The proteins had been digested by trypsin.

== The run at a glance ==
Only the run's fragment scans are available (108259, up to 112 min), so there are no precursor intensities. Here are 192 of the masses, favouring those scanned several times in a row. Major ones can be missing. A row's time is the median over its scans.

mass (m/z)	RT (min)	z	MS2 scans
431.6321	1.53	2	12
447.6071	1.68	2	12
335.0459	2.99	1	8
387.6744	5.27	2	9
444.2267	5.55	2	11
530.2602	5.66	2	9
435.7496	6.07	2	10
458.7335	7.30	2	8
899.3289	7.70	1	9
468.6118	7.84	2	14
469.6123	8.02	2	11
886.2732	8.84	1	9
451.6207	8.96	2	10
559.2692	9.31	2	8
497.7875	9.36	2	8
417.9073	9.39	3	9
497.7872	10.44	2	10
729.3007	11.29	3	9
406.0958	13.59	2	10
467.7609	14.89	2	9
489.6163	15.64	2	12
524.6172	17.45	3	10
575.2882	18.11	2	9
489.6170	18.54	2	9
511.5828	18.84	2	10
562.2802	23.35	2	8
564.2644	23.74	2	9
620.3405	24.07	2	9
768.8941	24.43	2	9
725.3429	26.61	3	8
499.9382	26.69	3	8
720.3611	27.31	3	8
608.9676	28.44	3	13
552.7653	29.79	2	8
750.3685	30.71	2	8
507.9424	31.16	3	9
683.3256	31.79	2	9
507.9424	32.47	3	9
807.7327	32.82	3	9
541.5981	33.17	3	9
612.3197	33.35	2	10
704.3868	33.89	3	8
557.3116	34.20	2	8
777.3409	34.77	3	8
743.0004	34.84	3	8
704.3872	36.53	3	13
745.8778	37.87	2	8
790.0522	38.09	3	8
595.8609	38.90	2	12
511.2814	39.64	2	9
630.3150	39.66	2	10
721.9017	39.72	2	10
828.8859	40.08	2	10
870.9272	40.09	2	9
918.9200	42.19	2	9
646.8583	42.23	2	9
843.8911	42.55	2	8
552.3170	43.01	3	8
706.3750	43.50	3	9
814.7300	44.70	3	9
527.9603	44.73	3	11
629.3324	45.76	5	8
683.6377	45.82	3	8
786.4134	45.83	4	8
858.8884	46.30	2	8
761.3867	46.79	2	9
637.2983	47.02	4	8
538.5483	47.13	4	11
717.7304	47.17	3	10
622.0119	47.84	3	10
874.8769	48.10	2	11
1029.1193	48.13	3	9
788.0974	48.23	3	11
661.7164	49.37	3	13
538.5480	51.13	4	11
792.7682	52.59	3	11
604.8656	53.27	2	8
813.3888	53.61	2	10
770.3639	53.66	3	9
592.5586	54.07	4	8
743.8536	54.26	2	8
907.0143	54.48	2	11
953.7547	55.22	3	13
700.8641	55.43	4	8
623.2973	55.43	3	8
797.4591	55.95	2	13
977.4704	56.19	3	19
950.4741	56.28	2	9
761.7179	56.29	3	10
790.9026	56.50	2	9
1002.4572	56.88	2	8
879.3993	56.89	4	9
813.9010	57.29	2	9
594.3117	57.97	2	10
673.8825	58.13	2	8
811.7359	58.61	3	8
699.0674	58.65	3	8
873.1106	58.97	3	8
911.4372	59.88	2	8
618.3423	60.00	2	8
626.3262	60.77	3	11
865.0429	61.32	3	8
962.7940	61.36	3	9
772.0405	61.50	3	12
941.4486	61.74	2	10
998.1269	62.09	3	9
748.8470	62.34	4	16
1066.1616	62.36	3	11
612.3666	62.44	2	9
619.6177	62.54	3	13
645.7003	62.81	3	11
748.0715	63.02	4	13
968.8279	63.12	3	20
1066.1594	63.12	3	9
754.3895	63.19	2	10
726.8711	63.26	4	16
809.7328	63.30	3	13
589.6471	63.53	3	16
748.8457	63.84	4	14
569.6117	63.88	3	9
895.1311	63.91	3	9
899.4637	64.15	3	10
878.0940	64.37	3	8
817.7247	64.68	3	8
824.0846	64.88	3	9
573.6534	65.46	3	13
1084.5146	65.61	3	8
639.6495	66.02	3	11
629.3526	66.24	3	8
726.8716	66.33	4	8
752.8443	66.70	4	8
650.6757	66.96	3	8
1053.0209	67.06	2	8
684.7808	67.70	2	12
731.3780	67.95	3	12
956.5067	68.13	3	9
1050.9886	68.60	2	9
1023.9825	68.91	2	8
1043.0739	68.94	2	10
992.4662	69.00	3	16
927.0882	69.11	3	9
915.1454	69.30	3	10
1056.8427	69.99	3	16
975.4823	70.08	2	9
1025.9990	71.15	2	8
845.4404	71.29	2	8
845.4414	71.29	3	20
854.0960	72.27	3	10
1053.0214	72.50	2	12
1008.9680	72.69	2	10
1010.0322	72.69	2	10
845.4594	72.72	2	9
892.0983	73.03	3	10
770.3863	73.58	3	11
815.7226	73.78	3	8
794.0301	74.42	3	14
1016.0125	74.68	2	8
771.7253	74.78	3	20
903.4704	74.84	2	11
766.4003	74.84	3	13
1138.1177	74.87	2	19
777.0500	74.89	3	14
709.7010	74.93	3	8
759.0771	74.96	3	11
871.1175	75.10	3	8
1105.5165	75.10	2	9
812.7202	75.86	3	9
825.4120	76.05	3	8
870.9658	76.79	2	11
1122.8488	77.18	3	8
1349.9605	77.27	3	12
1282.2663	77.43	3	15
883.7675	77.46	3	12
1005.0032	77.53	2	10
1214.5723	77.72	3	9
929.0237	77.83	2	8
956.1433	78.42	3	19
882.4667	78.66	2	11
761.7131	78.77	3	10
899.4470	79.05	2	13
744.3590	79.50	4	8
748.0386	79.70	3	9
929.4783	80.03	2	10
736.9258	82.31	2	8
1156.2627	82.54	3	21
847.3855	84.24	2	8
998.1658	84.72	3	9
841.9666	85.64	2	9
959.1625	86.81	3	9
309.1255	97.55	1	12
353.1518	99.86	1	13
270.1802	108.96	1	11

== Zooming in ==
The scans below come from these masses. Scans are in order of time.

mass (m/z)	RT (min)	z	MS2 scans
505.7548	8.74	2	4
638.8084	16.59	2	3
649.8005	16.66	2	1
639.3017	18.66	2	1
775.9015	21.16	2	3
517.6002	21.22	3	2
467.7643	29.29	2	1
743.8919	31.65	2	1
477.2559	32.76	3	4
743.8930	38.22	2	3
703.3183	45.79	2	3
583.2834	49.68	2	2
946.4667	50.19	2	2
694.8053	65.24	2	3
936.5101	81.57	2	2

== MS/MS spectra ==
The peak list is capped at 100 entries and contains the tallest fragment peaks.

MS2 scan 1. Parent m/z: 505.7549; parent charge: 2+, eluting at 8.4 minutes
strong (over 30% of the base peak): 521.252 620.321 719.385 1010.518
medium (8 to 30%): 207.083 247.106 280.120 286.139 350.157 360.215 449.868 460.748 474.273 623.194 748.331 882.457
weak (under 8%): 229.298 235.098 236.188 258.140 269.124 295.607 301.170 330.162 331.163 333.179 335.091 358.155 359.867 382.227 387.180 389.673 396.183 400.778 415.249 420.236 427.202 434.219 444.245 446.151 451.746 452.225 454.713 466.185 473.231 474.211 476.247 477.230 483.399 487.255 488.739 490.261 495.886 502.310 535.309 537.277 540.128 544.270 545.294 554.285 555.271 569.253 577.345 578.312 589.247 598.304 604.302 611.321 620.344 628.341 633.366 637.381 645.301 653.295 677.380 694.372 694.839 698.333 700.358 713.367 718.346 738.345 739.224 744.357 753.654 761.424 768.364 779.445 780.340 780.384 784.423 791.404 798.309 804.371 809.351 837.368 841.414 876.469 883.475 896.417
Likeliest peptide: GAYVVSTGEK, near certain
Assigned peaks:
y2-H2O	258.14
y3	333.18
y4	434.22
b5	490.26
y5	521.25
y6	620.32
y7	719.39
y8	882.46

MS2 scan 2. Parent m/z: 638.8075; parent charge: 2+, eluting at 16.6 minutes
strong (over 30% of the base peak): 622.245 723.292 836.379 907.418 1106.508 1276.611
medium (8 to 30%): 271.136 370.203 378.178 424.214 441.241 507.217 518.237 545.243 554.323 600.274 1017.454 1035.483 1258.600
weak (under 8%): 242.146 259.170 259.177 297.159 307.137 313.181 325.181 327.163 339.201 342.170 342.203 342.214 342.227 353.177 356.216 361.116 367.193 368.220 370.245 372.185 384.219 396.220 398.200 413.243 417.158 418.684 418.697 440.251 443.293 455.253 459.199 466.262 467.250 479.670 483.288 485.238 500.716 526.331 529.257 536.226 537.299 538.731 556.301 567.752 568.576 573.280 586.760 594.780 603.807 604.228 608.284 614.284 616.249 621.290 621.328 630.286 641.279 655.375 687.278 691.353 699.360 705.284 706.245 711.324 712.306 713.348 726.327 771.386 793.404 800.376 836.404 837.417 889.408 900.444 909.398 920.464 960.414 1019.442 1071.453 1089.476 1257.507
Likeliest peptide: AVAQAITDEAC[Carbamidomethyl]K, near certain
Assigned peaks:
b3	242.15
internal-AQA	271.14
y2	307.14
a4	342.21
b4-NH3	353.18
internal-EAC[Carbamidomethyl]	361.12
b4	370.20
y3	378.18
internal-AQAI	384.22
internal-TDEA	417.16
y7^2	418.70
b5-NH3	424.21
b5	441.24
y4	507.22
y9^2	518.24
a6	526.33
b6-NH3	537.30
y10-NH3^2	545.24
b6	554.32
y11-NH3^2	594.78
y5-H2O	604.23
y5	622.25
precursor-NH3^2	630.29
b7	655.38
y6-H2O	705.28
y6	723.29
y7	836.38
y8-H2O	889.41
y8	907.42
y9-H2O	1017.45
y9	1035.48
y10-NH3	1089.48
y10	1106.51
precursor	1276.61

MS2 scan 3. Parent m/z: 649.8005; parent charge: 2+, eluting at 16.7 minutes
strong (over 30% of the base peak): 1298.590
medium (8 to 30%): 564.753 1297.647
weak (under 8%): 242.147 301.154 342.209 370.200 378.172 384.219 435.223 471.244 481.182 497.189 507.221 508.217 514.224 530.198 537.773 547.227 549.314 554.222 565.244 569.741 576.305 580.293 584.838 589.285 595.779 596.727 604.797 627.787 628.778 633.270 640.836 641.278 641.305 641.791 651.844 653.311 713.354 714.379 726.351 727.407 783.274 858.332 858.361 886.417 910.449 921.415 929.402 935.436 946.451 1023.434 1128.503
Likeliest peptide: AVAQAITDEAC[Carbamidomethyl]K and a sodium ion in place of a proton (+21.982 Da), position not fixed by the fragments, toss-up
Assigned peaks:
b3	242.15
y4	507.22
y10^2	564.75
y7	858.36
b9	921.42
y8	929.40
y10	1128.50
precursor	1298.59

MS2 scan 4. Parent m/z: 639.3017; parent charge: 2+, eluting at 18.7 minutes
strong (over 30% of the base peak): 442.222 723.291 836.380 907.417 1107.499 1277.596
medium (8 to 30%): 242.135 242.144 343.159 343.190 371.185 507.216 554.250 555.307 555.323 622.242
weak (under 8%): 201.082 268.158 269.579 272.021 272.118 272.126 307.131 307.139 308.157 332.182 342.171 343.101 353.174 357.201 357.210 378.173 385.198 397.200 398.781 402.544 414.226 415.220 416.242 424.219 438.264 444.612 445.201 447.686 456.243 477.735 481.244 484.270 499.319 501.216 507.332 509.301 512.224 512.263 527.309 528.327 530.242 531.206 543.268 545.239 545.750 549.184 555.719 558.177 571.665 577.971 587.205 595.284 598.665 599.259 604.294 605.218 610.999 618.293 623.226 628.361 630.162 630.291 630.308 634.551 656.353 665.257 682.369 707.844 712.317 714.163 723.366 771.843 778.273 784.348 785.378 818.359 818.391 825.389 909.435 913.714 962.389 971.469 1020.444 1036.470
Against scan 2, this peptide measures about 0.99 Da heavier. Shared peaks include that scan's b3, y2, y3, y4, y5, y6, y7 and y8. Shifted by that mass: that scan's b4 to 371.19, b5 to 442.22, b6 to 555.31, b7 to 656.35, y9 to 1036.47.
Likeliest peptide: AVAQ[Deamidated]AITDEAC[Carbamidomethyl]K, near certain
Assigned peaks:
b3	242.14
y2	307.14
b4-H2O	353.17
b4	371.19
y3	378.17
b5-H2O	424.22
b5	442.22
y8-H2O^2	445.20
y4	507.22
y10-H2O^2	545.24
y10-NH3^2	545.75
y10^2	554.25
b6	555.31
y11-NH3^2	595.28
y5-NH3	605.22
y5	622.24
a7	628.36
precursor-H2O^2	630.31
b7	656.35
y6	723.29
y7-H2O	818.36
y7	836.38
y8	907.42
b10	971.47
y9	1036.47
y10	1107.50
precursor	1277.60

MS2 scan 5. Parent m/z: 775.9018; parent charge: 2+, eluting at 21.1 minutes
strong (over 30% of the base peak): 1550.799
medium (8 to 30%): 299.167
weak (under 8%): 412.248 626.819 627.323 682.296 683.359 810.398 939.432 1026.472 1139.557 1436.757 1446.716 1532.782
Likeliest peptide: NALILSEKEENYK, likely / NALLLSEKEENYK, long shot
These differ only by I and L, which have the same mass.
Assigned peaks, taking the likeliest candidate:
b3	299.17
b4	412.25
y10^2	626.82
y10^2 M+1	627.32
y5	682.30
y11^2	683.36
y6	810.40
y7	939.43
y8	1026.47
y9	1139.56
y12	1436.76
precursor	1550.80

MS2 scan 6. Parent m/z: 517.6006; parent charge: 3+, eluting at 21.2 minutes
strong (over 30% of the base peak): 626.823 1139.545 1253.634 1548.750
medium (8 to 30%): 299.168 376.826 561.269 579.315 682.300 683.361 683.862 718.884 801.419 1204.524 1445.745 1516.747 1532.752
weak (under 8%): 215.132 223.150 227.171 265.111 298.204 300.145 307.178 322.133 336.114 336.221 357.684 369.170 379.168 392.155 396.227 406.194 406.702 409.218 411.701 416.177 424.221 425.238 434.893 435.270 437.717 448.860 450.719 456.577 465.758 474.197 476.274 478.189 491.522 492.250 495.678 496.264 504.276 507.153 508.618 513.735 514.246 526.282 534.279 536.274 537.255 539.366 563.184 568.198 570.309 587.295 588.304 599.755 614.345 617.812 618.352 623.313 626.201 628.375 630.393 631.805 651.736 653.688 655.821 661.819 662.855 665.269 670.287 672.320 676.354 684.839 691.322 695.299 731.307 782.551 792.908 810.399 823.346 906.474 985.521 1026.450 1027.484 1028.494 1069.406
Likeliest peptide: NALILSEKEENYK, likely / NALLLSEKEENYK, long shot
These differ only by I and L, which have the same mass.
Assigned peaks, taking the likeliest candidate:
b3	299.17
y3	424.22
y8^2	513.74
y9-H2O^2	561.27
y10-H2O^2	617.81
y10^2	626.82
y5-NH3	665.27
y5	682.30
y11^2	683.36
y11^2 M+1	683.86
y12^2	718.88
y6	810.40
y8	1026.45
y9	1139.55

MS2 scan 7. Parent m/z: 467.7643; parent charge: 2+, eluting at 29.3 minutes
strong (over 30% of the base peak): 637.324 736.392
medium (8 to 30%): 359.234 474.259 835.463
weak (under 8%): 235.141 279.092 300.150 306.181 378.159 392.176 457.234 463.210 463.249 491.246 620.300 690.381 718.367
Likeliest peptide: VVVYDLAR, near certain
Assigned peaks:
internal-DLA	300.15
y3	359.23
internal-VYD	378.16
internal-YDL	392.18
y4-NH3	457.23
y4	474.26
internal-VYDL	491.25
y5-NH3	620.30
y5	637.32
y6-H2O	718.37
y6	736.39
y7	835.46

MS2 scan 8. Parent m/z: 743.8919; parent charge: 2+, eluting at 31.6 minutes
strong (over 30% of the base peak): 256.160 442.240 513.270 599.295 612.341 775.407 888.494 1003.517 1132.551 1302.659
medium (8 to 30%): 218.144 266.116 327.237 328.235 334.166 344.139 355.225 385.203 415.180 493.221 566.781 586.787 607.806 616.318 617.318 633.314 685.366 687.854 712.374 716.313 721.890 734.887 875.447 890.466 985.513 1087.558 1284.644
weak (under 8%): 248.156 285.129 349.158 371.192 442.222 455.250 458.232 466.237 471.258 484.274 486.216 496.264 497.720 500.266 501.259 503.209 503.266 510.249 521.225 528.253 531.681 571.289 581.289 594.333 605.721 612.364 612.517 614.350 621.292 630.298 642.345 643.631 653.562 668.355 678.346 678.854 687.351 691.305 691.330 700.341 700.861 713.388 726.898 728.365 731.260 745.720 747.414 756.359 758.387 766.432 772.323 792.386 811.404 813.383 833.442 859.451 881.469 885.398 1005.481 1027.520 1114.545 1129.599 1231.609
Likeliest peptide: IAAVEDLYVAH[Carbamidomethyl]TK, likely
Assigned peaks:
y2	248.16
b3	256.16
a4	327.24
b4	355.23
internal-AAVE	371.19
internal-AVED	415.18
y3	442.24
internal-VAH[Carbamidomethyl]T	466.24
b5	484.27
y4	513.27
internal-YVAH[Carbamidomethyl]	528.25
y9^2	566.78
b6-H2O	581.29
y5-H2O	594.33
b6	599.30
y10-NH3^2	607.81
y5	612.34
y10^2	616.32
y12-H2O^2	678.35
y12-NH3^2	678.85
y12^2	687.35
b7	712.37
precursor-H2O^2	734.89
y6-NH3	758.39
y6	775.41
b8	875.45
y7	888.49
y8-H2O	985.51
y8	1003.52
b10-H2O	1027.52
y9-H2O	1114.55
y9	1132.55
y10	1231.61
y11-H2O	1284.64
y11	1302.66

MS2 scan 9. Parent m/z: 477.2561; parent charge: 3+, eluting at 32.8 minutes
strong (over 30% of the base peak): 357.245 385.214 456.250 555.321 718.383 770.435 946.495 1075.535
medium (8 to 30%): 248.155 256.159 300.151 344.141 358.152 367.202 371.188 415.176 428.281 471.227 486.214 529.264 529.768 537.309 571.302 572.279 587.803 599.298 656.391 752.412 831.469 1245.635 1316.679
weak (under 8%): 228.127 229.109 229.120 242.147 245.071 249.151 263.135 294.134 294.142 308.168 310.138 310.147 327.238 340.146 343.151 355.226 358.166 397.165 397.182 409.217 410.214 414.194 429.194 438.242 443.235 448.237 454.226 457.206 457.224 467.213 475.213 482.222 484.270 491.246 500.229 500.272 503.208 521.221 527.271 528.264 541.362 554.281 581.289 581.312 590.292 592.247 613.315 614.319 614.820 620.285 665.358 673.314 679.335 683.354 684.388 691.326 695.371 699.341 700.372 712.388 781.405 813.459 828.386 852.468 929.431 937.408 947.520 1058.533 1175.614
Likeliest peptide: IAAVEDLYVAHTK, near certain
Assigned peaks:
internal-AAV	242.15
y2	248.16
b3	256.16
internal-YV	263.14
internal-AVE	300.15
internal-VAH	308.17
internal-AHT	310.15
a4	327.24
internal-VED	344.14
b4	355.23
y3-H2O	367.20
internal-AAVE	371.19
y3	385.21
internal-VAHT	409.22
internal-AVED	415.18
y4-H2O	438.24
y4	456.25
internal-VEDL	457.22
b5	484.27
internal-DLYV	491.25
internal-EDLY	521.22
y9-H2O^2	529.26
y9-NH3^2	529.77
y5-H2O	537.31
y5	555.32
a6	571.30
b6-H2O	581.29
y10^2	587.80
b6	599.30
y11-H2O^2	614.32
y11-NH3^2	614.82
a7	684.39
y6-H2O	700.37
b7	712.39
y6	718.38
y7-H2O	813.46
y7	831.47
y8	946.50
y9	1075.54
y11	1245.64
y12	1316.68
Likely also present: ALNDLAPIK (2+, m/z 477.78): y3 357.25, b4 414.19, y4 428.28, y6 656.39, b7 695.37, y7 770.44

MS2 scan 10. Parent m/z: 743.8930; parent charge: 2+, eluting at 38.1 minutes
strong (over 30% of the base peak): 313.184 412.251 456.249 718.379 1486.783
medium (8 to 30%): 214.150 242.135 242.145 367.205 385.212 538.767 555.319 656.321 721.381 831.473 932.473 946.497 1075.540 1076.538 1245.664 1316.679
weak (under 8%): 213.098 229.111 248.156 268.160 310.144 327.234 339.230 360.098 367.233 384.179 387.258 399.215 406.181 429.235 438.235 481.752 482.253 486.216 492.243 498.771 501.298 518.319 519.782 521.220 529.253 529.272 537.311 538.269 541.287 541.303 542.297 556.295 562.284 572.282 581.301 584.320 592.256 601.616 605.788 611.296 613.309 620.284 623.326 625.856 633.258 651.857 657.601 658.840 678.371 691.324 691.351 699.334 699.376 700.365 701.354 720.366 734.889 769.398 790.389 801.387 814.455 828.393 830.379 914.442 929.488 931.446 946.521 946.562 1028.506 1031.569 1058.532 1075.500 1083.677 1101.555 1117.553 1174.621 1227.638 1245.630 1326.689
Compared with scan 9, this peptide measures about 57.02 Da heavier. Recurring here: that scan's y3, y4, y5, y6, y7, y8, y9 and y12. Shifted by that mass: scan 9's b3 to 313.18, b4 to 412.25, b5 to 541.30, b6 to 656.32, b7 to 769.40.
Likeliest peptide: [Carbamidomethyl]-IAAVEDLYVAHTK, very likely
Assigned peaks:
a2	214.15
b2	242.15
y2	248.16
b3	313.18
y3-H2O	367.21
y3	385.21
b4	412.25
y4-H2O	438.24
y4	456.25
internal-EDLY	521.22
y9-H2O^2	529.27
y5-H2O	537.31
y9^2	538.27
y9^2 M+1	538.77
b5	541.30
y5	555.32
y11^2	623.33
b6	656.32
y12^2	658.84
y6-H2O	700.37
y6-NH3	701.35
y6	718.38
precursor-H2O^2	734.89
b7	769.40
y7-NH3	814.46
y7	831.47
b8-H2O	914.44
y8-NH3	929.49
b8	932.47
y8	946.50
y9-NH3	1058.53
y9	1075.54
y9 M+1	1076.54
y10	1174.62
y11-H2O	1227.64
y11	1245.66
y12	1316.68
precursor	1486.78

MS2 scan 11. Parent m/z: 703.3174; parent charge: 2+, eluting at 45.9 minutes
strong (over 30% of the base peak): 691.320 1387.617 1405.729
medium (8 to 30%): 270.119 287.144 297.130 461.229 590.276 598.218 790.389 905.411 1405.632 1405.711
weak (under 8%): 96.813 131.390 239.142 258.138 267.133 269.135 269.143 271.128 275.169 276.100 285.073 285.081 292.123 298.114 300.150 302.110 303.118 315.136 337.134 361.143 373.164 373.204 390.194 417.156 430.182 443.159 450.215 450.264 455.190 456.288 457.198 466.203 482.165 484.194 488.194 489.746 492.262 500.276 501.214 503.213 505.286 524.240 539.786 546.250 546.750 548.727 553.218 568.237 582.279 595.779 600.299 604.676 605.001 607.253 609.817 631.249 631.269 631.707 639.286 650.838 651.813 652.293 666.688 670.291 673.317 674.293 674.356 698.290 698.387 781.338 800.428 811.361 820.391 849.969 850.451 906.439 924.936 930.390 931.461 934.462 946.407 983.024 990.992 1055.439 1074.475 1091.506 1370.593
Likeliest peptide: QWWDVTEADQK, near certain
Assigned peaks:
y2-NH3	258.14
y2	275.17
a2	287.14
b2-H2O	297.13
b2-NH3	298.11
b2	315.14
y3-NH3	373.16
y3	390.19
internal-TEAD	417.16
y4	461.23
b3-NH3	484.19
b3	501.21
y9^2	546.25
y5	590.28
y10^2	639.29
y6-H2O	673.32
y6-NH3	674.29
y6	691.32
b5-NH3	698.29
y7	790.39
y8	905.41
y9-NH3	1074.48
y9	1091.51
precursor	1405.63

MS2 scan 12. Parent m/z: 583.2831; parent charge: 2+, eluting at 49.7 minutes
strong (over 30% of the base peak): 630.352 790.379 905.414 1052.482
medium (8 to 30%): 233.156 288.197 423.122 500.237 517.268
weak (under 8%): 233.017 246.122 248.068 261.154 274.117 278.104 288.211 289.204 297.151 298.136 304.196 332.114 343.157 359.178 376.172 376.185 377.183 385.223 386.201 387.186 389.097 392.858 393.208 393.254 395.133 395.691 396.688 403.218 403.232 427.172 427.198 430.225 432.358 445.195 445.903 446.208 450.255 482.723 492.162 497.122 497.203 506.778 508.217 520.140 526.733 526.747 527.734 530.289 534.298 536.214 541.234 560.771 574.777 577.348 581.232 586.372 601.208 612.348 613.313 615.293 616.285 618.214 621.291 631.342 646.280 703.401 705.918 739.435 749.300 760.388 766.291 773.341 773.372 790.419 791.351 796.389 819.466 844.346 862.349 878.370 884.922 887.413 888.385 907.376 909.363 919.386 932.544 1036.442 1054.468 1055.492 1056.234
Likeliest peptide: IFDC[Carbamidomethyl]LNDLR, likely / IFDC[Carbamidomethyl]LNDIR, long shot
These differ only by I and L, which have the same mass.
Assigned peaks, taking the likeliest candidate:
b2	261.15
y2	288.20
internal-LND	343.16
b3	376.19
y3-H2O	385.22
y3-NH3	386.20
y6-NH3^2	387.19
y6^2	395.69
y3	403.23
y4-NH3	500.24
a4	508.22
y4	517.27
y8^2	526.75
b4	536.21
precursor-NH3^2	574.78
y5-H2O	612.35
y5	630.35
y6-NH3	773.37
y6	790.38
b7	878.37
y7-H2O	887.41
y7-NH3	888.39
y7	905.41
y8	1052.48

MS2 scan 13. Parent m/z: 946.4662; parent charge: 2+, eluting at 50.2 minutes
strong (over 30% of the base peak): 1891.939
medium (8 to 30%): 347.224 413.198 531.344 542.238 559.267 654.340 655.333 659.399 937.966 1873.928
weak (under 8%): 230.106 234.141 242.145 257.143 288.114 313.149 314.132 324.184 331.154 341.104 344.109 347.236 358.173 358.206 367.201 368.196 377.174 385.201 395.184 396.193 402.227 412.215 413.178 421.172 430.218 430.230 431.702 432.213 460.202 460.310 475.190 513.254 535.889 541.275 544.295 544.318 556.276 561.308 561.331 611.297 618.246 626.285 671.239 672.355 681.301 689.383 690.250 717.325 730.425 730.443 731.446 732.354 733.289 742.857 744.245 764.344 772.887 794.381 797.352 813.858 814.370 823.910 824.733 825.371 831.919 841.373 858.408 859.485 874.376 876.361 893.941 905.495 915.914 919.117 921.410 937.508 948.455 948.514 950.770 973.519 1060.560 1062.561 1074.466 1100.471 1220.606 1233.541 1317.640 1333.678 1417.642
Likeliest peptide: QTTVELC[Carbamidomethyl]SNEAQAILSK, near certain
Assigned peaks:
y2	234.14
b3-H2O	313.15
b3-NH3	314.13
y3	347.22
b4-H2O	412.22
b4-NH3	413.20
b4	430.23
y4	460.31
y5	531.34
b5-NH3	542.24
b5	559.27
b6-H2O	654.34
b6-NH3	655.33
y6	659.40
b6	672.36
y7	730.44
y14-NH3^2	772.89
b7-H2O	814.37
y15^2	831.92
y8	859.49
precursor-NH3^2	937.97
y9	973.52
y10	1060.56
y11	1220.61
b11	1233.54
y12	1333.68
precursor	1891.94

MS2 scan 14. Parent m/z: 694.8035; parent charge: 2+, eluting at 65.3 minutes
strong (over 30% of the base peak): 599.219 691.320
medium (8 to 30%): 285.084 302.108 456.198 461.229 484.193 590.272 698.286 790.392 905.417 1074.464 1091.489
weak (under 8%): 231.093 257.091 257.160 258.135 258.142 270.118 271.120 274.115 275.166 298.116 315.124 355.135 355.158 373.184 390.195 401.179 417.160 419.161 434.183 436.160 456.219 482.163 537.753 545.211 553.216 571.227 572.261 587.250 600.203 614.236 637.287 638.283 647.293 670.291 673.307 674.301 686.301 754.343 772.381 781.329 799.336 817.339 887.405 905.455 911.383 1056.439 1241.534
Against scan 11, the neutral mass is about 17.03 Da lighter. Recurring here: scan 11's y2, y3, y4, y5, y6, y7, y8 and y9. Moved by the same mass: that scan's b2 to 298.12, b3 to 484.19.
Likeliest peptide: [Gln->pyro-Glu]-QWWDVTEADQK, near certain
Assigned peaks:
y2-H2O	257.16
y2-NH3	258.14
a2	270.12
internal-WD-CO	274.12
y2	275.17
b2	298.12
internal-WD	302.11
y3	390.20
internal-WDV	401.18
internal-TEAD	417.16
a3	456.20
y4	461.23
b3	484.19
a4	571.23
y5-H2O	572.26
y5	590.27
b4	599.22
a5	670.29
y6-H2O	673.31
y6	691.32
b5	698.29
y7-H2O	772.38
b6-H2O	781.33
y7	790.39
b6	799.34
y8-H2O	887.41
y8	905.42
y9-NH3	1074.46
y9	1091.49

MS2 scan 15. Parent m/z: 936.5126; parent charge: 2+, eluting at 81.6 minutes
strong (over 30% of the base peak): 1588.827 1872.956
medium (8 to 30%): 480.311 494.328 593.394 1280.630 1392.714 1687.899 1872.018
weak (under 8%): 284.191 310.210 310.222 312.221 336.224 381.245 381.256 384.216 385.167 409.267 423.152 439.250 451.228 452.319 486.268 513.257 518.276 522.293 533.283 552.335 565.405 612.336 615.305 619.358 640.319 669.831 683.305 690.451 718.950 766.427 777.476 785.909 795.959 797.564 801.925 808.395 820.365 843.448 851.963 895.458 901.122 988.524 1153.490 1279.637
Likeliest peptide: ALVPVLPSAEEFPYAIR, near certain
Assigned peaks:
b3	284.19
internal-LVP	310.21
b4	381.25
internal-PSAE	385.17
a5	452.32
b5	480.31
y4	522.29
a6	565.41
b6	593.39
y5	619.36
y11^2	640.32
b7	690.45
y6	766.43
b8	777.48
y14-H2O^2	785.91
y7	895.46
y11	1279.64
y12	1392.71
y14	1588.83
y15	1687.90
precursor	1872.02

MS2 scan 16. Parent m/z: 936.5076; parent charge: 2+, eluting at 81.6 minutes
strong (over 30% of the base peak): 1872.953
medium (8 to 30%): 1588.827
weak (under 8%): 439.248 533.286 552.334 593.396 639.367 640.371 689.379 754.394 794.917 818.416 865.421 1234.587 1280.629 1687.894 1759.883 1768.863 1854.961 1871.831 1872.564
The same precursor as scan 15 and at about the same time. Recurring here: scan 15's b6, y14 and y15.
Likeliest peptide: ALVPVLPSAEEFPYAIR, toss-up
Assigned peaks:
b6	593.40
y14^2	794.92
y14	1588.83
y15	1687.89

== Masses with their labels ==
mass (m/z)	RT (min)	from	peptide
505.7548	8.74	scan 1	GAYVVSTGEK
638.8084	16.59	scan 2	AVAQAITDEAC[Carbamidomethyl]K
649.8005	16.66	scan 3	AVAQAITDEAC[Carbamidomethyl]K with a sodium ion in place of a proton (+21.982 Da) (unlocalised) (only a guess)
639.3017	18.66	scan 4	AVAQ[Deamidated]AITDEAC[Carbamidomethyl]K
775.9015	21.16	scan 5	NALILSEKEENYK (I or L uncertain)
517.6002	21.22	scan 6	NALILSEKEENYK (I or L uncertain)
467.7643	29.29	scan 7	VVVYDLAR
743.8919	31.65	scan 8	IAAVEDLYVAH[Carbamidomethyl]TK (uncertain)
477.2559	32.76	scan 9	IAAVEDLYVAHTK
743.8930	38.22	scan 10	[Carbamidomethyl]-IAAVEDLYVAHTK
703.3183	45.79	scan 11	QWWDVTEADQK
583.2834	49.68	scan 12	IFDC[Carbamidomethyl]LNDLR (I or L uncertain)
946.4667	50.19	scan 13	QTTVELC[Carbamidomethyl]SNEAQAILSK
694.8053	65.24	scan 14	[Gln->pyro-Glu]-QWWDVTEADQK
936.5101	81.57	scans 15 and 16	ALVPVLPSAEEFPYAIR